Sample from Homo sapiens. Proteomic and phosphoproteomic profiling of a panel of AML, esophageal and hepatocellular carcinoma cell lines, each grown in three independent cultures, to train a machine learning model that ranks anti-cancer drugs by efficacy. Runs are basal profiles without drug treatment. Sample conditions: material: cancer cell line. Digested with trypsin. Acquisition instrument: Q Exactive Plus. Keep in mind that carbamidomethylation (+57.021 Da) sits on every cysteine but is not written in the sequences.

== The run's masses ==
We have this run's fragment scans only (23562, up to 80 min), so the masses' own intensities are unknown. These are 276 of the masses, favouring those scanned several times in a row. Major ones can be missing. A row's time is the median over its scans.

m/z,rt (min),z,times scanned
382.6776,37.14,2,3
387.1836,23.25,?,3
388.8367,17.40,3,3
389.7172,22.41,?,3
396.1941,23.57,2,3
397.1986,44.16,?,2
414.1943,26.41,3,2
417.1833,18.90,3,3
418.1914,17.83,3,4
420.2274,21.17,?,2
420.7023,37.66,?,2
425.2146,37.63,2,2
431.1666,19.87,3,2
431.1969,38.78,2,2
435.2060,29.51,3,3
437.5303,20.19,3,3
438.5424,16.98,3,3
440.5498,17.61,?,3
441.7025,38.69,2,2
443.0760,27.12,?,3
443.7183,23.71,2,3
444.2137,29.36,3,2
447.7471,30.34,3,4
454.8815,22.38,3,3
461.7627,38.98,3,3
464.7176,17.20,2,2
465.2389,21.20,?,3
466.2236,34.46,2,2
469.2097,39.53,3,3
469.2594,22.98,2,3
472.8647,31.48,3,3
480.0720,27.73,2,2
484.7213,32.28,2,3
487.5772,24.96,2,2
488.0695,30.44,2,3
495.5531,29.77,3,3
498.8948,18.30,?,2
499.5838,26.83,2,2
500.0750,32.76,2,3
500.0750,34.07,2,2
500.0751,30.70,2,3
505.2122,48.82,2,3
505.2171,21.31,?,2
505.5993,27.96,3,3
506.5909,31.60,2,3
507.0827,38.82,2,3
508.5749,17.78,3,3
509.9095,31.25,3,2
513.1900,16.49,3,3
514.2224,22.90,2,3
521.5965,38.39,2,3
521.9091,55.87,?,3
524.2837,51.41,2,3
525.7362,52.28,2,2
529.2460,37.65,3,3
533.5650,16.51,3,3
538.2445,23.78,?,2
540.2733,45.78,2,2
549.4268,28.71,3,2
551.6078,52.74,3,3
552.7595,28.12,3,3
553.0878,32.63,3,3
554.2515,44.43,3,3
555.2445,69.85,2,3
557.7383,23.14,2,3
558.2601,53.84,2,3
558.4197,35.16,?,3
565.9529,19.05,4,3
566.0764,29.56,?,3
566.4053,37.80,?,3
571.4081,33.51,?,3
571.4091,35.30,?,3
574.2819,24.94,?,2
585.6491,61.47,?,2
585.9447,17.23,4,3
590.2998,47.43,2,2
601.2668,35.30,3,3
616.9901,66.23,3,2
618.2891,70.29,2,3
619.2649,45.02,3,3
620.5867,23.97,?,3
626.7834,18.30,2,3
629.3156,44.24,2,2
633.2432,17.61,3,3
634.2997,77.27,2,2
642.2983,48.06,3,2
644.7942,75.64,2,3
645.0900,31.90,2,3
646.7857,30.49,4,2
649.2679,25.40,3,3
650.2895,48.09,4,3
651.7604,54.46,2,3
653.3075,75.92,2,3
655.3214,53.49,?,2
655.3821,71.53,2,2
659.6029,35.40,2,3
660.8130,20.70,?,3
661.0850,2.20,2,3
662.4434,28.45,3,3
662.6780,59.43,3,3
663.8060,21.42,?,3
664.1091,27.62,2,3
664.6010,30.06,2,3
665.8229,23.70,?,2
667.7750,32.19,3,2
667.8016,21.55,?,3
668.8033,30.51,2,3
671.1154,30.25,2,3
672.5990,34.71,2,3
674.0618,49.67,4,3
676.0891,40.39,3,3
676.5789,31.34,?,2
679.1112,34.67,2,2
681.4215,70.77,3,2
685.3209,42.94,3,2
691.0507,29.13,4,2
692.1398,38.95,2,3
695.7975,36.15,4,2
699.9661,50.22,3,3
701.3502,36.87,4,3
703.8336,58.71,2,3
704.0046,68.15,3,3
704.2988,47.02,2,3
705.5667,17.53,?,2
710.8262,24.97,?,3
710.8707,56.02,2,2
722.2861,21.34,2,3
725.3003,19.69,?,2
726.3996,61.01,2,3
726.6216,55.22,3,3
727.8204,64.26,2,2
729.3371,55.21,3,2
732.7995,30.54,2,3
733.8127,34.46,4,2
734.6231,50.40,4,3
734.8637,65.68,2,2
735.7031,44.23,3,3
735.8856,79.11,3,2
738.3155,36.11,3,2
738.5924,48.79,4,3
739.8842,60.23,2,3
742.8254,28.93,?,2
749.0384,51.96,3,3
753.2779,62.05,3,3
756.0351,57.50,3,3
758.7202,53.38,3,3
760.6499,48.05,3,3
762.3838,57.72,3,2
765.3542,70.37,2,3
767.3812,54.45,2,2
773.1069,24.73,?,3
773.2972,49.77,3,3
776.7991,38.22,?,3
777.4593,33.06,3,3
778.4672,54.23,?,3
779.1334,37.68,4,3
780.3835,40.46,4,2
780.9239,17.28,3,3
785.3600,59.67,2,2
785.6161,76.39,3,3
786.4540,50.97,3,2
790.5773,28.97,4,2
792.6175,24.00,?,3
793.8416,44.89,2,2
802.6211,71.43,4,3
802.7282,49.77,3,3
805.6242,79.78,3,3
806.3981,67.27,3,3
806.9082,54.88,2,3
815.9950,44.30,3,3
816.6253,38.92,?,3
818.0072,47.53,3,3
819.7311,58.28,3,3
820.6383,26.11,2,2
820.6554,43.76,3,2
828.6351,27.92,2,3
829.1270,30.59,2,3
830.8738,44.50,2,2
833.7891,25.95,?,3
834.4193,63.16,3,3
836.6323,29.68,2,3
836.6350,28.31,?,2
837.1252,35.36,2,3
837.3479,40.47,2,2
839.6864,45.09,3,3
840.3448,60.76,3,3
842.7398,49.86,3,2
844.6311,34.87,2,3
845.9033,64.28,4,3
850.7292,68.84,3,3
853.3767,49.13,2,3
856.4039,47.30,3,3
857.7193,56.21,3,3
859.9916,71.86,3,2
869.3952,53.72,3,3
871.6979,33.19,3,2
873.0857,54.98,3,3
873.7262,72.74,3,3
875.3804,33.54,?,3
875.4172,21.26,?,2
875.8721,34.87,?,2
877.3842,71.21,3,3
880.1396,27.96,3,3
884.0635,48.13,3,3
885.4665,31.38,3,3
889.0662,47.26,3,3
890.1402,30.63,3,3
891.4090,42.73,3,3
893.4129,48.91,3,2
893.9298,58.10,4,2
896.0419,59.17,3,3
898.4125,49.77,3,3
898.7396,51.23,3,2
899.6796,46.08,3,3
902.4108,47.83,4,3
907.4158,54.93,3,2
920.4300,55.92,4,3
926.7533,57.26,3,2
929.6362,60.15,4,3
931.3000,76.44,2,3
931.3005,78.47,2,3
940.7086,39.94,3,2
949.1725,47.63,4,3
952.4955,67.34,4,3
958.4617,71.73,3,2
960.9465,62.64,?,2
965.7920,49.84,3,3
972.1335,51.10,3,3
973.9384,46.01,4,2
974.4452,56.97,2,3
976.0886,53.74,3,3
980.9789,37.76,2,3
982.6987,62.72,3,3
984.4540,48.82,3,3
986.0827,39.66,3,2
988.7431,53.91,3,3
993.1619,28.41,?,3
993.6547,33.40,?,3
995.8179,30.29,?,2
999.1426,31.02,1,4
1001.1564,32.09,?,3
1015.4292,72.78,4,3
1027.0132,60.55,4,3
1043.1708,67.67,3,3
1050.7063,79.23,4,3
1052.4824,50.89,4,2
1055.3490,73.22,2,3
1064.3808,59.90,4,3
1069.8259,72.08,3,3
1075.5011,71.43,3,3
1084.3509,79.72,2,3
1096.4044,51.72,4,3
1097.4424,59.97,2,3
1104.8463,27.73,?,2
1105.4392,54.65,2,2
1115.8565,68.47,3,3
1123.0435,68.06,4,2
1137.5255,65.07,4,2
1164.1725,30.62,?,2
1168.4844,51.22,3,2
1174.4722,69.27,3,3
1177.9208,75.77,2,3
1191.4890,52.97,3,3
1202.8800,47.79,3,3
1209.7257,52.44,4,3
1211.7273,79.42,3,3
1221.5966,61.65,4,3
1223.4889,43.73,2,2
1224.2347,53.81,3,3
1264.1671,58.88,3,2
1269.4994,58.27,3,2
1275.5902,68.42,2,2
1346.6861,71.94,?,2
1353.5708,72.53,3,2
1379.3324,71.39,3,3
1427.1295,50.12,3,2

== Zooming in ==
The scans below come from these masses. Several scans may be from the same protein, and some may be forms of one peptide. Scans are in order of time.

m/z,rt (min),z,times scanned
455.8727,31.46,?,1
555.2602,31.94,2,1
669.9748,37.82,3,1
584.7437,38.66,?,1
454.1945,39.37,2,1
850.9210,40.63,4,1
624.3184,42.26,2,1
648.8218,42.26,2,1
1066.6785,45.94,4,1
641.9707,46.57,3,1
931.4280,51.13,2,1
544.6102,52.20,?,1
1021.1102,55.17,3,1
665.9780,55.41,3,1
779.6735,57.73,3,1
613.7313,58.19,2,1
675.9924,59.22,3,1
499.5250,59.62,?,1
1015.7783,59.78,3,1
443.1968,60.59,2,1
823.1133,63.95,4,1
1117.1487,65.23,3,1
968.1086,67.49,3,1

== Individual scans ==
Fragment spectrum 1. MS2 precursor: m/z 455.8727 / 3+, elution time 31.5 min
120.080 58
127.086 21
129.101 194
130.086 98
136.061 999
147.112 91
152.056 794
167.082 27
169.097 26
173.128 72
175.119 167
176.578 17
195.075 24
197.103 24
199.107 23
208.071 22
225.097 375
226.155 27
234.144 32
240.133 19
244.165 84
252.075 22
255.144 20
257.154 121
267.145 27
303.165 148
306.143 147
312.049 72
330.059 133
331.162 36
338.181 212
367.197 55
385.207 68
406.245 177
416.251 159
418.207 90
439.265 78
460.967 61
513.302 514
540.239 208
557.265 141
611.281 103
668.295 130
Ranked matches: {"SHISDQSPLS(+79.97)SK": "probable", "SHISDQSPLSS(+79.97)K": "unlikely"}
Too few site-determining ions to place the modification firmly.
Source protein: Lamina-associated polypeptide 2, isoform alpha (TMPO, P42166)
Peak labels (best match): 147.112 (y_1) | 234.144 (y_2) | 611.281 (y_5) | 306.143 (y_5++) | 225.097 (b_2) | 338.181 (b_3) | 540.239 (b_5) | 668.295 (b_6) | 129.101 (y_1-H2O) | 130.086 (y_1-NH3) | 303.165 (y_3-H3PO4) | 416.251 (y_4-H3PO4) | 513.302 (y_5-H3PO4) | 257.154 (y_5-H3PO4++) | 197.103 (a_2)

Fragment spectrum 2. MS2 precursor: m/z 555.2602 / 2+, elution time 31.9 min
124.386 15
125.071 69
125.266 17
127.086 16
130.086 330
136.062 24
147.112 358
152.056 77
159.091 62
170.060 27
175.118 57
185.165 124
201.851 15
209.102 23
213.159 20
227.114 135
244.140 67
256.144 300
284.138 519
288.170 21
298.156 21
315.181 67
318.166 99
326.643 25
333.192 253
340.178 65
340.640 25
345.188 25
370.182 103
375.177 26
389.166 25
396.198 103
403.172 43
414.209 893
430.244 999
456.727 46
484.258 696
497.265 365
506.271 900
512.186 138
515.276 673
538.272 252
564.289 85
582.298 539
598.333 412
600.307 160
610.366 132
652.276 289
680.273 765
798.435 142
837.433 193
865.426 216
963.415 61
Ranked matches: {"SRTS(+79.97)PAPWK": "confident"}
Source protein: Serine/arginine repetitive matrix protein 2 (SRRM2, Q9UQ35)
Peak labels: 147.112 (y_1) | 333.192 (y_2) | 430.244 (y_3) | 598.333 (y_5) | 244.140 (b_2) | 345.188 (b_3) | 512.186 (b_4) | 680.273 (b_6) | 340.640 (b_6++) | 389.166 (b_7++) | 963.415 (b_8) | 130.086 (y_1-NH3) | 315.181 (y_2-H2O) | 484.258 (y_4-NH3) | 227.114 (b_2-NH3) | 414.209 (b_4-H3PO4) | 582.298 (b_6-H3PO4) | 340.178 (b_7-H3PO4++) | 865.426 (b_8-H3PO4) | 652.276 (a_6) | 506.271 (p-H3PO4++) | 256.144 (internal PW-CO) | 284.138 (internal PW) | 159.091 (Imm-W)

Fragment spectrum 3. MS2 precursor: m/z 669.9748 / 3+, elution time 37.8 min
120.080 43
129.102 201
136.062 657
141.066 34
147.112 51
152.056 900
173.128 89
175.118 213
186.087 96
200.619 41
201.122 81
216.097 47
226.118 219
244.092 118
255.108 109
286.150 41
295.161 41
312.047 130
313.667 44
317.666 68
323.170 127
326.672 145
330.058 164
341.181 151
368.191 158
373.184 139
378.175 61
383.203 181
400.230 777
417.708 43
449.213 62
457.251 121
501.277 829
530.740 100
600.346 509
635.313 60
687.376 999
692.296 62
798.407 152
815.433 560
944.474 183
Ranked matches: {"QGSITS(+79.97)PQANEQSVTPQR": "possible", "QGS(+79.97)ITSPQANEQSVTPQR": "unlikely", "QGSIT(+79.97)SPQANEQSVTPQR": "unlikely"}
Too few site-determining ions to place the modification firmly.
Source protein: Serine/arginine repetitive matrix protein 2 (SRRM2, Q9UQ35)
Peak labels (best match): 175.118 (y_1) | 400.230 (y_3) | 200.619 (y_3++) | 501.277 (y_4) | 600.346 (y_5) | 687.376 (y_6) | 815.433 (y_7) | 944.474 (y_8) | 186.087 (b_2) | 286.150 (y_2-NH3) | 383.203 (y_3-NH3) | 798.407 (y_7-NH3) | 255.108 (b_3-H2O) | 368.191 (b_4-H2O) | 173.128 (internal SI-CO) | 201.122 (internal SI) | 216.097 (internal QS) | 226.118 (internal PQ) | 244.092 (internal NE)

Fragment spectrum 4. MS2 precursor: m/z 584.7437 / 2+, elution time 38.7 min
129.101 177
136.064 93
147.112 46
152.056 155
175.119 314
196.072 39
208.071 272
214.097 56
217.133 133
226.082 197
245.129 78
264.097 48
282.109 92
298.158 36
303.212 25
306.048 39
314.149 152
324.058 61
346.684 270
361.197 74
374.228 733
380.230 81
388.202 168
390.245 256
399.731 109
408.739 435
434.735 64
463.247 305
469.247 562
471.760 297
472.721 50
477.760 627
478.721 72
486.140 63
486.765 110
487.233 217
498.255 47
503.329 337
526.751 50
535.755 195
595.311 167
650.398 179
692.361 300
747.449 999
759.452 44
Ranked matches: {"S(+79.97)SS(+79.97)PFLSKR": "possible", "SS(+79.97)S(+79.97)PFLSKR": "unlikely"}
Too few site-determining ions to place the modification firmly.
Source protein: Cyclin-dependent kinase 12 (CDK12, Q9NYV4)
Peak labels (best match): 175.119 (y_1) | 303.212 (y_2) | 390.245 (y_3) | 503.329 (y_4) | 650.398 (y_5) | 747.449 (y_6) | 374.228 (y_6++) | 408.739 (y_7-H3PO4++) | 324.058 (b_3-H3PO4) | 535.755 (p-H3PO4++) | 217.133 (internal PF-CO) | 245.129 (internal PF)

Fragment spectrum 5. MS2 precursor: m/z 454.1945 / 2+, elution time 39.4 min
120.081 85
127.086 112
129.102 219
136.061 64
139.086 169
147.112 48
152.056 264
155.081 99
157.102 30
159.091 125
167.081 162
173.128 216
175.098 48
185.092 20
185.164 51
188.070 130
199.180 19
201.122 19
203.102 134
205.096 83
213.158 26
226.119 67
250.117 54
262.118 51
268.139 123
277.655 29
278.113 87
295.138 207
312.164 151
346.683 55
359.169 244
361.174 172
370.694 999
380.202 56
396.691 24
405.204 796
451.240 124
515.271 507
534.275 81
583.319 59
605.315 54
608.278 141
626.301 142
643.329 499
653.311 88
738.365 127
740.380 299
Ranked matches: {"S(+79.97)PQRPGW": "confident"}
Source protein: Serine/arginine repetitive matrix protein 2 (SRRM2, Q9UQ35)
Peak labels: 205.096 (y_1) | 262.118 (y_2) | 359.169 (y_3) | 515.271 (y_4) | 643.329 (y_5) | 740.380 (y_6) | 370.694 (y_6++) | 626.301 (y_5-NH3) | 167.081 (b_2-H3PO4) | 295.138 (b_3-H3PO4) | 451.240 (b_4-H3PO4) | 605.315 (b_6-H3PO4) | 405.204 (p-H3PO4++) | 127.086 (internal PG-CO) | 155.081 (internal PG) | 226.119 (internal PQ) | 159.091 (Imm-W)

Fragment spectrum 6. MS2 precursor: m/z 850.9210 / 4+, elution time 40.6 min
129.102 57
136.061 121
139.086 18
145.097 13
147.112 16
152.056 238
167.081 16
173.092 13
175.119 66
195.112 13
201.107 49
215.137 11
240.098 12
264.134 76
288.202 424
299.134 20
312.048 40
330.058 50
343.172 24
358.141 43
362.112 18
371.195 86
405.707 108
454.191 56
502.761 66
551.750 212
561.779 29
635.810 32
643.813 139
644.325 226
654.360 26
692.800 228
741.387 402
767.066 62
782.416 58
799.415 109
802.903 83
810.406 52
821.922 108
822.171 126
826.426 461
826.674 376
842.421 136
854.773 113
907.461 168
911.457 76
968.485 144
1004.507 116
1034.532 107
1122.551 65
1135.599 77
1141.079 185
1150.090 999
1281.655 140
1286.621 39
Ranked matches: {"QGRPTLQEGPGLQQKPRPEAEPPS(+79.97)PPSGDLR via the M+1 peak": "probable"}
Source protein: TBC1 domain family member 22A (TBC1D22A, Q8WUA7)
Peak labels: 175.119 (y_1) | 288.202 (y_2) | 644.325 (y_6) | 741.387 (y_7) | 371.195 (y_7++) | 551.750 (y_10++) | 810.406 (y_8-H3PO4) | 405.707 (y_8-H3PO4++) | 907.461 (y_9-H3PO4) | 1004.507 (y_10-H3PO4) | 502.761 (y_10-H3PO4++) | 842.421 (y_16-H3PO4++) | 1034.532 (y_19-H3PO4++) | 1141.079 (b_21-NH3++) | 362.112 (internal PPS(+79.97)) | 454.191 (internal PPSGD)

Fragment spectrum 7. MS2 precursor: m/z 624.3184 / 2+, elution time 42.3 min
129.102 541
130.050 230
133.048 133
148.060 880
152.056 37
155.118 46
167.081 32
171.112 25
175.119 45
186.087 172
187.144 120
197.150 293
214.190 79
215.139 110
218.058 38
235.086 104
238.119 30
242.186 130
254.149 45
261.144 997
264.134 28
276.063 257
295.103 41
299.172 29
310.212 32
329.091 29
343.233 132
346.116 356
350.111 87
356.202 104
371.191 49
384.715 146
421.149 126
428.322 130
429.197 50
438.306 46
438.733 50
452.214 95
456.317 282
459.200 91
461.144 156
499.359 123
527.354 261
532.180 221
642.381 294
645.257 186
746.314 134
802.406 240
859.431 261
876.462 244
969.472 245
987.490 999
Ranked matches: {"KITIADCGQLE": "confident"}
Source protein: Peptidyl-prolyl cis-trans isomerase A (PPIA, P62937)
Peak labels: 148.060 (y_1) | 261.144 (y_2) | 242.186 (b_2) | 343.233 (b_3) | 456.317 (b_4) | 527.354 (b_5) | 642.381 (b_6) | 802.406 (b_7) | 859.431 (b_8) | 987.490 (b_9) | 130.050 (y_1-H2O) | 371.191 (y_3-H2O) | 429.197 (y_4-NH3) | 438.306 (b_4-H2O) | 969.472 (b_9-H2O) | 214.190 (a_2) | 428.322 (a_4) | 499.359 (a_5) | 186.087 (internal GQ) | 187.144 (internal IT-CO) | 215.139 (internal IT) | 218.058 (internal CG) | 276.063 (internal DC) | 299.172 (internal GQL) | 346.116 (internal CGQ) | 459.200 (internal CGQL) | 461.144 (internal DCGQ)

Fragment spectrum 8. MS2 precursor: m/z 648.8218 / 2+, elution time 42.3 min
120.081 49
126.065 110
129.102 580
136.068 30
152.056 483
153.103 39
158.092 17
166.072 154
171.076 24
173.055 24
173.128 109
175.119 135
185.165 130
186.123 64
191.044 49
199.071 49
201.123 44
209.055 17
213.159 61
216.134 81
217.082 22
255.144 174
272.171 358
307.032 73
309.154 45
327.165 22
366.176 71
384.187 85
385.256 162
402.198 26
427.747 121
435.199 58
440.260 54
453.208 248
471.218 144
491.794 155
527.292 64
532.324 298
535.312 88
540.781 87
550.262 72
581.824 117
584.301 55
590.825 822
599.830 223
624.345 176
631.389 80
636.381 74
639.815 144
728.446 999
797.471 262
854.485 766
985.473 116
Ranked matches: {"ESKGS(+79.97)PVFLPR": "confident"}
Source protein: Cyclin-dependent kinase 12 (CDK12, Q9NYV4)
Peak labels: 175.119 (y_1) | 272.171 (y_2) | 385.256 (y_3) | 532.324 (y_4) | 631.389 (y_5) | 728.446 (y_6) | 540.781 (y_9++) | 584.301 (y_10++) | 217.082 (b_2) | 402.198 (b_4) | 158.092 (y_1-NH3) | 255.144 (y_2-NH3) | 797.471 (y_7-H3PO4) | 854.485 (y_8-H3PO4) | 427.747 (y_8-H3PO4++) | 491.794 (y_9-H3PO4++) | 535.312 (y_10-H3PO4++) | 199.071 (b_2-H2O) | 327.165 (b_3-H2O) | 384.187 (b_4-H2O) | 471.218 (b_5-H3PO4) | 599.830 (p-H3PO4++) | 639.815 (p-H2O++) | 186.123 (internal KG) | 216.134 (internal SK) | 120.081 (Imm-F)

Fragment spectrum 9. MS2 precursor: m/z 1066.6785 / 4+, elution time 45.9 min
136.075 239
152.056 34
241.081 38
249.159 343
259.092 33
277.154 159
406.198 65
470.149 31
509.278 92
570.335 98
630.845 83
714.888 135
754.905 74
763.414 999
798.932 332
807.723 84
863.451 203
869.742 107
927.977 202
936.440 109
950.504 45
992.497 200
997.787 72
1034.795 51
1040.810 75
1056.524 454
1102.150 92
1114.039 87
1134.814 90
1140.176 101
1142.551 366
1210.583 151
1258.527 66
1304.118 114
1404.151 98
Ranked matches: {"YLEEDNS(+79.97)DES(+79.97)DAEGEHGDGAEEEAPPAGPRPGPEPAGLGR": "probable"}
Source protein: Protein unc-93 homolog B1 (UNC93B1, Q9H1C4)
Peak labels: 570.335 (y_6) | 950.504 (y_10) | 630.845 (y_13++) | 714.888 (y_15++) | 763.414 (y_16++) | 509.278 (y_16+++) | 798.932 (y_17++) | 863.451 (y_18++) | 927.977 (y_19++) | 992.497 (y_20++) | 1056.524 (y_22++) | 1114.039 (y_23++) | 1142.551 (y_24++) | 807.723 (y_25+++) | 1304.118 (y_27++) | 869.742 (y_27+++) | 1404.151 (y_29++) | 936.440 (y_29+++) | 277.154 (b_2) | 406.198 (b_3) | 754.905 (y_16-NH3++) | 249.159 (a_2) | 241.081 (internal EE-H2O) | 259.092 (internal EE) | 136.075 (Imm-Y)

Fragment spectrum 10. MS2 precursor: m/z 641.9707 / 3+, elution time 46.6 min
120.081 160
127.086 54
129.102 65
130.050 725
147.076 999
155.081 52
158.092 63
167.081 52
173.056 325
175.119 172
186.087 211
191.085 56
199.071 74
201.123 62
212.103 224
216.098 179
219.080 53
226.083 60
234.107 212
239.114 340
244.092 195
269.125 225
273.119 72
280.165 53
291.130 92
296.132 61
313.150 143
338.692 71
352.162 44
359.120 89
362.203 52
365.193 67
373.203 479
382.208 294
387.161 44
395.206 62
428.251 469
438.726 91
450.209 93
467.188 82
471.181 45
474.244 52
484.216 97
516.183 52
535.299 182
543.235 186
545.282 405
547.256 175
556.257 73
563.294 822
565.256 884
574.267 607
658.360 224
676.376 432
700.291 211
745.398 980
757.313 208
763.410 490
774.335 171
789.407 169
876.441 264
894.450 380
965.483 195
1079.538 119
Ranked matches: {"HTGPGILSMANAGPNTNGSQ": "confident"}
Source protein: Peptidyl-prolyl cis-trans isomerase A (PPIA, P62937)
Peak labels: 147.076 (y_1) | 234.107 (y_2) | 291.130 (y_3) | 774.335 (y_8) | 239.114 (b_2) | 296.132 (b_3) | 450.209 (b_5) | 563.294 (b_6) | 676.376 (b_7) | 338.692 (b_7++) | 763.410 (b_8) | 382.208 (b_8++) | 894.450 (b_9) | 965.483 (b_10) | 1079.538 (b_11) | 130.050 (y_1-NH3) | 216.098 (y_2-H2O) | 273.119 (y_3-H2O) | 387.161 (y_4-H2O) | 700.291 (y_7-NH3) | 757.313 (y_8-NH3) | 545.282 (b_6-H2O) | 658.360 (b_7-H2O) | 745.398 (b_8-H2O) | 373.203 (b_8-H2O++) | 876.441 (b_9-H2O) | 438.726 (b_9-H2O++) | 474.244 (b_10-H2O++) | 535.299 (a_6) | 127.086 (internal GP-CO) | 155.081 (internal GP) | 158.092 (internal AN-CO) | 186.087 (internal AN) | 191.085 (internal SM-CO) | 201.123 (internal LS) | 212.103 (internal PN) | 219.080 (internal SM) | 269.125 (internal GPN) | 313.150 (internal PNT) | 484.216 (internal PNTNG)

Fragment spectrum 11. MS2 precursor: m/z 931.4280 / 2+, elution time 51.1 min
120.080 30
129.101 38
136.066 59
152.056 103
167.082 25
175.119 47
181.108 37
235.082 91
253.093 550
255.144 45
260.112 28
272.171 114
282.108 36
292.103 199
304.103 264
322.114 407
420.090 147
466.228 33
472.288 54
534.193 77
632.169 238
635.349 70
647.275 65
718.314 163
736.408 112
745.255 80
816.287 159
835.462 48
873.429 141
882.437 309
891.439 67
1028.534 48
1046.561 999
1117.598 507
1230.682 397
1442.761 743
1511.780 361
Ranked matches: {"HDS(+79.97)PDLAPNVTYSLPR": "confident"}
Source protein: BUD13 homolog (BUD13, Q9BRD0)
Peak labels: 175.119 (y_1) | 272.171 (y_2) | 472.288 (y_4) | 635.349 (y_5) | 835.462 (y_7) | 1046.561 (y_9) | 1117.598 (y_10) | 1230.682 (y_11) | 1442.761 (y_13) | 253.093 (b_2) | 420.090 (b_3) | 632.169 (b_5) | 745.255 (b_6) | 816.287 (b_7) | 255.144 (y_2-NH3) | 1511.780 (y_14-H3PO4) | 235.082 (b_2-H2O) | 322.114 (b_3-H3PO4) | 534.193 (b_5-H3PO4) | 647.275 (b_6-H3PO4) | 718.314 (b_7-H3PO4) | 882.437 (p-H3PO4++)

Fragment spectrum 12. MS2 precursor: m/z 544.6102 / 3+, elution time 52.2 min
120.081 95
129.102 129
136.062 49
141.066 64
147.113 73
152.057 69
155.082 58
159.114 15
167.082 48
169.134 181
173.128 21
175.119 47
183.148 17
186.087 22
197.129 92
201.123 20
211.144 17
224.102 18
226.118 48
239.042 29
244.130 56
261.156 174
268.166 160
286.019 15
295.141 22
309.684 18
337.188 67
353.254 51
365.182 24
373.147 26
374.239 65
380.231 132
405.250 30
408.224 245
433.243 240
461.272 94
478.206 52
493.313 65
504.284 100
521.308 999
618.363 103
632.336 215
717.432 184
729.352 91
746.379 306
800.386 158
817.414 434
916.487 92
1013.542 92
Ranked matches: {"AS(+79.97)PGLLPVANGNSLNK": "confident"}
Source protein: Myocyte-specific enhancer factor 2D (MEF2D, Q14814)
Peak labels: 147.113 (y_1) | 261.156 (y_2) | 374.239 (y_3) | 461.272 (y_4) | 632.336 (y_6) | 746.379 (y_7) | 817.414 (y_8) | 916.487 (y_9) | 1013.542 (y_10) | 239.042 (b_2) | 129.102 (y_1-H2O) | 244.130 (y_2-NH3) | 729.352 (y_7-NH3) | 365.182 (y_7-NH3++) | 800.386 (y_8-NH3) | 141.066 (b_2-H3PO4) | 295.141 (b_4-H3PO4) | 408.224 (b_5-H3PO4) | 521.308 (b_6-H3PO4) | 618.363 (b_7-H3PO4) | 717.432 (b_8-H3PO4) | 155.082 (internal PG) | 169.134 (internal PV-CO) | 173.128 (internal SL-CO) | 183.148 (internal LP-CO) | 186.087 (internal AN) | 197.129 (internal PV) | 201.123 (internal SL) | 211.144 (internal LP) | 268.166 (internal PGL) | 373.147 (internal NGNS)

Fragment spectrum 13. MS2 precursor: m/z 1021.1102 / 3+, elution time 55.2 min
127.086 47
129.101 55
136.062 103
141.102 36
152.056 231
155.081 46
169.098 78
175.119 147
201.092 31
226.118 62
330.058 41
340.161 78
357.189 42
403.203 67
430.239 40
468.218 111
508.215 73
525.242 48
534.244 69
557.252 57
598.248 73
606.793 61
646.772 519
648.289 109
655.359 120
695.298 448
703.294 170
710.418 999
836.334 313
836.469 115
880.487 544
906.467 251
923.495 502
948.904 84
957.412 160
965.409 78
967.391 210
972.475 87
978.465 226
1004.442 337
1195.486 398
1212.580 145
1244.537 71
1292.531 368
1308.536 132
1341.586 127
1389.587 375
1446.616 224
Ranked matches: {"GAINM(+15.99)GDAFSPAPAGNQGPPPMMGMNMNNR": "probable"}
Source protein: Paraspeckle component 1 (PSPC1, Q8WXF1)
Peak labels: 175.119 (y_1) | 403.203 (y_3) | 534.244 (y_4) | 648.289 (y_5) | 967.391 (y_8) | 1195.486 (y_10) | 598.248 (y_10++) | 1292.531 (y_11) | 646.772 (y_11++) | 1389.587 (y_12) | 695.298 (y_12++) | 1446.616 (y_13) | 957.412 (y_18++) | 948.904 (y_18-NH3++) | 127.086 (internal GP-CO) | 141.102 (internal PA-CO) | 155.081 (internal GP) | 169.098 (internal PA) | 226.118 (internal PAG) | 340.161 (internal PAGN) | 468.218 (internal PAGNQ) | 525.242 (internal PAGNQG)

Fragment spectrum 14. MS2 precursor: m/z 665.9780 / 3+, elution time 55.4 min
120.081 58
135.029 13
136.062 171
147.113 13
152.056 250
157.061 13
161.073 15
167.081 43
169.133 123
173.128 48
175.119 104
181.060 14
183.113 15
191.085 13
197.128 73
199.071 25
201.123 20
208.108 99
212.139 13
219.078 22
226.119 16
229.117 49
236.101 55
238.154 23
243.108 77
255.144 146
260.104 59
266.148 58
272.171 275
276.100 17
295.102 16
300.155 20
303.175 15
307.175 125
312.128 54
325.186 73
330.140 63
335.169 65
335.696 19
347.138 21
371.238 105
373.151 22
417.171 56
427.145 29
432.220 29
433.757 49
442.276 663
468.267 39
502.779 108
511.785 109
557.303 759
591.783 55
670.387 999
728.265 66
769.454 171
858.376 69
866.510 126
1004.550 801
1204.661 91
Ranked matches: {"AGMSSNQSISS(+79.97)PVLDAVPR": "probable"}
Source protein: Serine/arginine repetitive matrix protein 2 (SRRM2, Q9UQ35)
Peak labels: 175.119 (y_1) | 272.171 (y_2) | 371.238 (y_3) | 442.276 (y_4) | 557.303 (y_5) | 670.387 (y_6) | 335.696 (y_6++) | 769.454 (y_7) | 866.510 (y_8) | 433.757 (y_8++) | 260.104 (b_3) | 347.138 (b_4) | 255.144 (y_2-NH3) | 468.267 (y_9-H3PO4++) | 511.785 (y_10-H3PO4++) | 858.376 (b_9-H2O) | 169.133 (internal PV-CO) | 173.128 (internal SI-CO) | 183.113 (internal SI-H2O) | 191.085 (internal MS-CO) | 197.128 (internal PV) | 201.123 (internal SI) | 219.078 (internal MS) | 229.117 (internal LD) | 243.108 (internal NQ) | 276.100 (internal GMS) | 300.155 (internal LDA) | 312.128 (internal SNQ-H2O) | 330.140 (internal SNQ) | 417.171 (internal SSNQ)

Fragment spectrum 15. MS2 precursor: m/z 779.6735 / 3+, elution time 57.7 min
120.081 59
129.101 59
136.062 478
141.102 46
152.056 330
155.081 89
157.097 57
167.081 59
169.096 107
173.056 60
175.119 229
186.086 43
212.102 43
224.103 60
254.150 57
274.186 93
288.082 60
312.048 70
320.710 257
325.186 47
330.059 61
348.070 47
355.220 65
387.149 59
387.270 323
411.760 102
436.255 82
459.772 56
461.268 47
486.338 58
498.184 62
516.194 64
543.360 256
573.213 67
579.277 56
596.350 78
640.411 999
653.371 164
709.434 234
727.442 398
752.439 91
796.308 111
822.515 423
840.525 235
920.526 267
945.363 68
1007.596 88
Ranked matches: {"SPSDEGPGSMGDDGQLS(+79.97)PGVLVR": "probable", "SPSDEGPGS(+79.97)MGDDGQLSPGVLVR": "unlikely"}
Too few site-determining ions to place the modification firmly.
Source protein: Mitogen-activated protein kinase kinase kinase kinase 1 (MAP4K1, Q92918)
Peak labels (best match): 175.119 (y_1) | 274.186 (y_2) | 387.270 (y_3) | 486.338 (y_4) | 543.360 (y_5) | 640.411 (y_6) | 320.710 (y_6++) | 387.149 (b_4) | 516.194 (b_5) | 573.213 (b_6) | 945.363 (b_10) | 709.434 (y_7-H3PO4) | 355.220 (y_7-H3PO4++) | 822.515 (y_8-H3PO4) | 411.760 (y_8-H3PO4++) | 1007.596 (y_10-H3PO4) | 167.081 (b_2-H2O) | 498.184 (b_5-H2O) | 796.308 (b_9-H2O) | 157.097 (a_2) | 155.081 (internal GP) | 173.056 (internal GD) | 186.086 (internal GQ) | 212.102 (internal GPG) | 254.150 (internal PGV) | 288.082 (internal GDD)

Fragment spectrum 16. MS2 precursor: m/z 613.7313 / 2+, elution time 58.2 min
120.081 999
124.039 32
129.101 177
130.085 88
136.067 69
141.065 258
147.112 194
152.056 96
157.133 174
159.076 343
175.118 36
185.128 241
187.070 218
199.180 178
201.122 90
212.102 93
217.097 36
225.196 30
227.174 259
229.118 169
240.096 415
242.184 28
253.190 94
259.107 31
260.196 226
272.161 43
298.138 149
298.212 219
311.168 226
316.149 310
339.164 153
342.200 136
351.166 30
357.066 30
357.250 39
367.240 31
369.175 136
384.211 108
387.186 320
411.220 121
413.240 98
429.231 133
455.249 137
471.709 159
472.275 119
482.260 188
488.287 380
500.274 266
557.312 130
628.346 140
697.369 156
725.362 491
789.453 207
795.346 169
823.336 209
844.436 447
Ranked matches: {"GEFS(+79.97)AS(+79.97)PMLK": "confident"}
Source protein: Serine/arginine repetitive matrix protein 2 (SRRM2, Q9UQ35)
Peak labels: 147.112 (y_1) | 260.196 (y_2) | 488.287 (y_4) | 187.070 (b_2) | 129.101 (y_1-H2O) | 130.085 (y_1-NH3) | 557.312 (y_5-H3PO4) | 628.346 (y_6-H3PO4) | 795.346 (y_7-H3PO4) | 471.709 (y_8-H3PO4++) | 159.076 (a_2) | 120.081 (Imm-F)

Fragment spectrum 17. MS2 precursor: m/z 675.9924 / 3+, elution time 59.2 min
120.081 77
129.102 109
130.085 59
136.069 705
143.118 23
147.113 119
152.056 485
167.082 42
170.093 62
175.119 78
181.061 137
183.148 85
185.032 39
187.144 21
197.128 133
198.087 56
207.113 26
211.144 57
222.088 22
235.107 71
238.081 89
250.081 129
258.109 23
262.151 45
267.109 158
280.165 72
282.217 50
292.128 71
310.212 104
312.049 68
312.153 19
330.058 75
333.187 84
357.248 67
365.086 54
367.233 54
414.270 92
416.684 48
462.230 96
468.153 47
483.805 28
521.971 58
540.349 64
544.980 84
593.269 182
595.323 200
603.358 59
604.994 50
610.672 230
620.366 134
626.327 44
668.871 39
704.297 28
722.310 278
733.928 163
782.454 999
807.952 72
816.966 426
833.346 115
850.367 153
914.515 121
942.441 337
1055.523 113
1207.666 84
Ranked matches: {"S(+79.97)QS(+79.97)PINCIRPSVLGPLK": "confident"}
Source protein: PPP2R1A-PPP2R2A-interacting phosphatase regulator 1 (PABIR1, Q96E09)
Peak labels: 147.113 (y_1) | 357.248 (y_3) | 414.270 (y_4) | 483.805 (y_9++) | 540.349 (y_10++) | 620.366 (y_11++) | 733.928 (y_13++) | 782.454 (y_14++) | 521.971 (y_14+++) | 129.102 (y_1-H2O) | 130.085 (y_1-NH3) | 668.871 (y_12-NH3++) | 816.966 (y_15-H3PO4++) | 198.087 (b_2-H3PO4) | 365.086 (b_3-H3PO4) | 367.233 (internal VLGP)

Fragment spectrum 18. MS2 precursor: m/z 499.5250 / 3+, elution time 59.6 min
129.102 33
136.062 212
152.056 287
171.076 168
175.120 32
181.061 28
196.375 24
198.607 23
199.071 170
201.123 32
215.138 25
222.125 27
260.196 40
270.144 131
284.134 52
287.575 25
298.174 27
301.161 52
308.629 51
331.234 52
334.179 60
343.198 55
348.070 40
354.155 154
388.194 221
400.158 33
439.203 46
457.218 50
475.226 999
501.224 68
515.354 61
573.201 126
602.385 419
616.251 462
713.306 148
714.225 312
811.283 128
Ranked matches: {"S(+79.97)FHFDPLSSGS(+79.97)R": "probable", "S(+79.97)FHFDPLSS(+79.97)GSR": "unlikely"}
Too few site-determining ions to place the modification firmly.
Source protein: Palmitoyltransferase ZDHHC5 (ZDHHC5, Q9C0B5)
Peak labels (best match): 175.120 (y_1) | 573.201 (y_5) | 714.225 (b_5) | 811.283 (b_6) | 301.161 (y_3-H3PO4) | 388.194 (y_4-H3PO4) | 475.226 (y_5-H3PO4) | 354.155 (b_3-H3PO4) | 501.224 (b_4-H3PO4) | 616.251 (b_5-H3PO4) | 308.629 (b_5-H3PO4++) | 713.306 (b_6-H3PO4) | 457.218 (b_8-H3PO4++) | 201.123 (internal LS) | 298.174 (internal PLS)

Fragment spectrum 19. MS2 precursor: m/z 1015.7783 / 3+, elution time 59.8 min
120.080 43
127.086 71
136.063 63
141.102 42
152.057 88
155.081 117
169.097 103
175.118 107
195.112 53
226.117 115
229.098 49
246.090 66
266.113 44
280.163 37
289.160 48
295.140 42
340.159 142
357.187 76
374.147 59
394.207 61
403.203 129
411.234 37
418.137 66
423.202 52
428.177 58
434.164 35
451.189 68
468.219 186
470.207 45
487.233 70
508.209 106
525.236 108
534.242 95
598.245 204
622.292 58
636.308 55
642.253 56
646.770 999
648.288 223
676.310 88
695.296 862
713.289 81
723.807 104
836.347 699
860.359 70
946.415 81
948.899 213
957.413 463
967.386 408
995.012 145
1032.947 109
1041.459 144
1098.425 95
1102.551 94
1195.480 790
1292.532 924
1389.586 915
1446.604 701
Against scan 13, the neutral mass is about 16.00 Da lighter. Shared peaks include scan 13's y_10, y_10++, y_11, y_11++, y_12, y_12++, y_13 and y_18++.
Ranked matches: {"GAINMGDAFSPAPAGNQGPPPMMGMNMNNR": "confident"}
Source protein: Paraspeckle component 1 (PSPC1, Q8WXF1)
Peak labels: 175.118 (y_1) | 289.160 (y_2) | 403.203 (y_3) | 534.242 (y_4) | 648.288 (y_5) | 836.347 (y_7) | 967.386 (y_8) | 1098.425 (y_9) | 1195.480 (y_10) | 598.245 (y_10++) | 1292.532 (y_11) | 646.770 (y_11++) | 1389.586 (y_12) | 695.296 (y_12++) | 1446.604 (y_13) | 723.807 (y_13++) | 957.413 (y_18++) | 1041.459 (y_20++) | 487.233 (b_5) | 948.899 (y_18-NH3++) | 1032.947 (y_20-NH3++) | 470.207 (b_5-NH3) | 642.253 (b_7-NH3) | 713.289 (b_8-NH3) | 860.359 (b_9-NH3) | 127.086 (internal GP-CO) | 141.102 (internal PA-CO) | 155.081 (internal GP) | 169.097 (internal PA) | 195.112 (internal PP) | 226.117 (internal PAG) | 229.098 (internal PM) | 246.090 (internal NM) | 340.159 (internal PAGN) | 394.207 (internal PAPAG) | 418.137 (internal NMGD) | 423.202 (internal PPPM) | 468.219 (internal PAGNQ) | 525.236 (internal PAGNQG) | 120.080 (Imm-F)

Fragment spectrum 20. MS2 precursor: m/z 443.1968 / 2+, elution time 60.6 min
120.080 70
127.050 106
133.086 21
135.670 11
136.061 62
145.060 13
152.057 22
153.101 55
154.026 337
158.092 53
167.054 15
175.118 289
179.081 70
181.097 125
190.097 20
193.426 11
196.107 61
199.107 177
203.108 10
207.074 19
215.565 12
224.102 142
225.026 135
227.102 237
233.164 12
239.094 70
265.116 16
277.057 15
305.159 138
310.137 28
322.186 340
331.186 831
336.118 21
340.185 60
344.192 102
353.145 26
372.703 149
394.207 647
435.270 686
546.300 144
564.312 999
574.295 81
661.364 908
Ranked matches: {"GS(+79.97)PELFR": "possible", "GS(+79.97)PLEFR": "unlikely"}
Two adjacent residues could be the other way round.
Peak labels (best match): 175.118 (y_1) | 322.186 (y_2) | 435.270 (y_3) | 564.312 (y_4) | 661.364 (y_5) | 331.186 (y_5++) | 225.026 (b_2) | 158.092 (y_1-NH3) | 305.159 (y_2-NH3) | 546.300 (y_4-H2O) | 127.050 (b_2-H3PO4) | 224.102 (b_3-H3PO4) | 353.145 (b_4-H3PO4) | 394.207 (p-H3PO4++) | 199.107 (internal PE-CO) | 227.102 (internal PE) | 340.185 (internal PEL) | 120.080 (Imm-F)

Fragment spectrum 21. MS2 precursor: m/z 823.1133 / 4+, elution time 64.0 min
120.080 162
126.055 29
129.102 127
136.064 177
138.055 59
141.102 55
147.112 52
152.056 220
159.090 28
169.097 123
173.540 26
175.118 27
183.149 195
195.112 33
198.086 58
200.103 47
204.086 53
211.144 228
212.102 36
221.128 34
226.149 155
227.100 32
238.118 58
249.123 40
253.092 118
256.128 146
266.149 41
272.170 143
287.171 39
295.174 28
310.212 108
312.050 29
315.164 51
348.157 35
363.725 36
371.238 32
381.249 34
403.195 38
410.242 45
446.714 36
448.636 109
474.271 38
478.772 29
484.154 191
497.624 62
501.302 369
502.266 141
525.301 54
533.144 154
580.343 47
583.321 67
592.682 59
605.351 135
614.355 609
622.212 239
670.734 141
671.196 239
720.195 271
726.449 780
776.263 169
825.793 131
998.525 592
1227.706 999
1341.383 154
Ranked matches: {"HDS(+79.97)SGS(+79.97)GHS(+79.97)AFEPLVASGVPASFVPKPGSLK": "unlikely", "HDS(+79.97)S(+79.97)GSGHS(+79.97)AFEPLVASGVPASFVPKPGSLK": "unlikely", "HDS(+79.97)S(+79.97)GS(+79.97)GHSAFEPLVASGVPASFVPKPGSLK": "unlikely", "HDSS(+79.97)GS(+79.97)GHS(+79.97)AFEPLVASGVPASFVPKPGSLK": "unlikely"}
Too few site-determining ions to place the modification firmly.
Source protein: Nuclear envelope pore membrane protein POM 121C (POM121C, A8CG34)
Peak labels (best match): 147.112 (y_1) | 501.302 (y_5) | 726.449 (y_7) | 363.725 (y_7++) | 1227.706 (y_12) | 614.355 (y_12++) | 253.092 (b_2) | 129.102 (y_1-H2O) | 605.351 (y_12-H2O++) | 497.624 (b_9-H3PO4++) | 533.144 (b_10-H3PO4++) | 1341.383 (b_12-H3PO4) | 671.196 (b_12-H3PO4++) | 776.263 (b_14-H3PO4++) | 825.793 (b_15-H3PO4++) | 141.102 (internal PA-CO) | 169.097 (internal PA) | 183.149 (internal PL-CO) | 211.144 (internal PL) | 227.100 (internal EP) | 238.118 (internal PAS-H2O) | 256.128 (internal PAS) | 310.212 (internal PLV) | 315.164 (internal VASG) | 348.157 (internal AFE) | 381.249 (internal PLVA) | 403.195 (internal PASF) | 502.266 (internal PASFV) | 525.301 (internal PLVASG) | 580.343 (internal PKPGSL) | 120.080 (Imm-F)

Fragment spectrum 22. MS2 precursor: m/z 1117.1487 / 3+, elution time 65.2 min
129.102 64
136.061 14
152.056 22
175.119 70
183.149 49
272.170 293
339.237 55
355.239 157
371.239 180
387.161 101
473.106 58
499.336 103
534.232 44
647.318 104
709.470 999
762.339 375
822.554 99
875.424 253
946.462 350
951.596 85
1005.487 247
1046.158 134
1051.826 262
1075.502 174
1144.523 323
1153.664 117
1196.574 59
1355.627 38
Ranked matches: {"RDDFLDLAES(+79.97)PNAS(+79.97)DTECSDEIPLKVPR": "possible", "RDDFLDLAES(+79.97)PNASDT(+79.97)ECSDEIPLKVPR": "unlikely", "RDDFLDLAES(+79.97)PNASDTECS(+79.97)DEIPLKVPR": "unlikely"}
Too few site-determining ions to place the modification firmly.
Source protein: GRAM domain-containing protein 4 (GRAMD4, Q6IC98)
Peak labels (best match): 175.119 (y_1) | 272.170 (y_2) | 371.239 (y_3) | 499.336 (y_4) | 709.470 (y_6) | 355.239 (y_6++) | 822.554 (y_7) | 951.596 (y_8) | 1153.664 (y_10) | 387.161 (b_3) | 534.232 (b_4) | 647.318 (b_5) | 762.339 (b_6) | 875.424 (b_7) | 946.462 (b_8) | 1075.502 (b_9) | 1005.487 (y_18-H3PO4++) | 1144.523 (b_10-H3PO4) | 1355.627 (b_12-H3PO4) | 339.237 (internal PLK)

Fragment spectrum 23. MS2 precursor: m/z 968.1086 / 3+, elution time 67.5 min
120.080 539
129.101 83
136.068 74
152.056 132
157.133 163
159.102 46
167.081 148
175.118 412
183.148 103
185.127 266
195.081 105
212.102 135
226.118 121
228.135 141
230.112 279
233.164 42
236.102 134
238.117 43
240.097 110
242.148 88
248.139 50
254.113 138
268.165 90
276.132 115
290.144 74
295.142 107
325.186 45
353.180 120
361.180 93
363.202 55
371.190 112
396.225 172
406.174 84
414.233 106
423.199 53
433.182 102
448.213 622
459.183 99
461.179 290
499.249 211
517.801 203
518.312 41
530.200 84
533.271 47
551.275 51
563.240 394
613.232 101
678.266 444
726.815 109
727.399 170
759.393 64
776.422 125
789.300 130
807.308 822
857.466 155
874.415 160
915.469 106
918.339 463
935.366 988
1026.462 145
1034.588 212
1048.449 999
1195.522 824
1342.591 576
Ranked matches: {"ALTQPS(+79.97)PVSTPSSVQFFLQEDDSADR": "likely", "ALTQPSPVST(+79.97)PSSVQFFLQEDDSADR": "unlikely", "ALTQPSPVSTPSS(+79.97)VQFFLQEDDSADR": "unlikely"}
Too few site-determining ions to place the modification firmly.
Source protein: Anion exchange protein 2 (SLC4A2, P04920)
Peak labels (best match): 175.118 (y_1) | 290.144 (y_2) | 361.180 (y_3) | 448.213 (y_4) | 563.240 (y_5) | 678.266 (y_6) | 807.308 (y_7) | 935.366 (y_8) | 1048.449 (y_9) | 1195.522 (y_10) | 1342.591 (y_11) | 185.127 (b_2) | 414.233 (b_4) | 789.300 (y_7-H2O) | 918.339 (y_8-NH3) | 459.183 (y_8-H2O++) | 726.815 (y_12-H2O++) | 268.165 (b_3-H2O) | 396.225 (b_4-H2O) | 776.422 (b_8-H3PO4) | 157.133 (a_2) | 212.102 (internal TQ-H2O) | 226.118 (internal QP) | 228.135 (internal VQ) | 230.112 (internal TQ) | 242.148 (internal LQ) | 248.139 (internal QF-CO) | 276.132 (internal QF) | 295.142 (internal FF) | 353.180 (internal LQE-H2O) | 371.190 (internal LQE) | 423.199 (internal QFF) | 461.179 (internal PS(+79.97)PV) | 499.249 (internal PSSVQ) | 120.080 (Imm-F)

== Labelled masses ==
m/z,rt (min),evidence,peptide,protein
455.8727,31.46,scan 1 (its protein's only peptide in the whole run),SHISDQSPLS(+79.97)SK (site uncertain),TMPO (rests on one peptide)
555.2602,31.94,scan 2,SRTS(+79.97)PAPWK,SRRM2
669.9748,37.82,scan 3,QGSITS(+79.97)PQANEQSVTPQR (site uncertain),SRRM2
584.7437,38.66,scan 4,S(+79.97)SS(+79.97)PFLSKR (site uncertain),CDK12
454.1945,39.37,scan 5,S(+79.97)PQRPGW,SRRM2
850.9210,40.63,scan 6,QGRPTLQEGPGLQQKPRPEAEPPS(+79.97)PPSGDLR via the M+1 peak,TBC1D22A
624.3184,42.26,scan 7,KITIADCGQLE,PPIA
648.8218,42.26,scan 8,ESKGS(+79.97)PVFLPR,CDK12
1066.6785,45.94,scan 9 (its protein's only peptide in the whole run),YLEEDNS(+79.97)DES(+79.97)DAEGEHGDGAEEEAPPAGPRPGPEPAGLGR,UNC93B1 (rests on one peptide)
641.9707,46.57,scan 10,HTGPGILSMANAGPNTNGSQ,PPIA
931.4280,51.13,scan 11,HDS(+79.97)PDLAPNVTYSLPR,BUD13
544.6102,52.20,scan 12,AS(+79.97)PGLLPVANGNSLNK,MEF2D
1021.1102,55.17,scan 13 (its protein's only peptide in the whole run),GAINM(+15.99)GDAFSPAPAGNQGPPPMMGMNMNNR,PSPC1 (rests on one peptide)
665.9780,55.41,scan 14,AGMSSNQSISS(+79.97)PVLDAVPR,SRRM2
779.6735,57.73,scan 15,SPSDEGPGSMGDDGQLS(+79.97)PGVLVR (site uncertain),MAP4K1
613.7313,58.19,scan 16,GEFS(+79.97)AS(+79.97)PMLK,SRRM2
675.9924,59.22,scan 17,S(+79.97)QS(+79.97)PINCIRPSVLGPLK,PABIR1
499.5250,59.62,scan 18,S(+79.97)FHFDPLSSGS(+79.97)R (site uncertain),ZDHHC5
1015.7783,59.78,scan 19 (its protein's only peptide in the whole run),GAINMGDAFSPAPAGNQGPPPMMGMNMNNR,PSPC1 (rests on one peptide)
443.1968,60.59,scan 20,GS(+79.97)PELFR (only a guess),-
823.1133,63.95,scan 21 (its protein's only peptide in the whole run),HDS(+79.97)SGS(+79.97)GHS(+79.97)AFEPLVASGVPASFVPKPGSLK (site uncertain),POM121C (rests on one peptide)
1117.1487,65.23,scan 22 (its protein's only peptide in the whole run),RDDFLDLAES(+79.97)PNAS(+79.97)DTECSDEIPLKVPR (site uncertain),GRAMD4 (rests on one peptide)
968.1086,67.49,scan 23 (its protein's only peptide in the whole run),ALTQPS(+79.97)PVSTPSSVQFFLQEDDSADR (site uncertain),SLC4A2 (rests on one peptide)

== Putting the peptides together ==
- Scans 2, 3, 5, 14 and 16: 5 peptides of Serine/arginine repetitive matrix protein 2 (SRRM2, Q9UQ35). These scans cover residues 536-542, 852-869, 1119-1128, 1394-1412 and 1854-1862 of its 2752 residues.
- Scans 4 and 8: 2 peptides of Cyclin-dependent kinase 12 (CDK12, Q9NYV4). These scans cover residues 332-340 and 419-429 of its 1490 residues.
- Scans 7 and 10: 2 peptides of Peptidyl-prolyl cis-trans isomerase A (PPIA, P62937). These scans cover residues 92-111 and 155-165 of its 165 residues.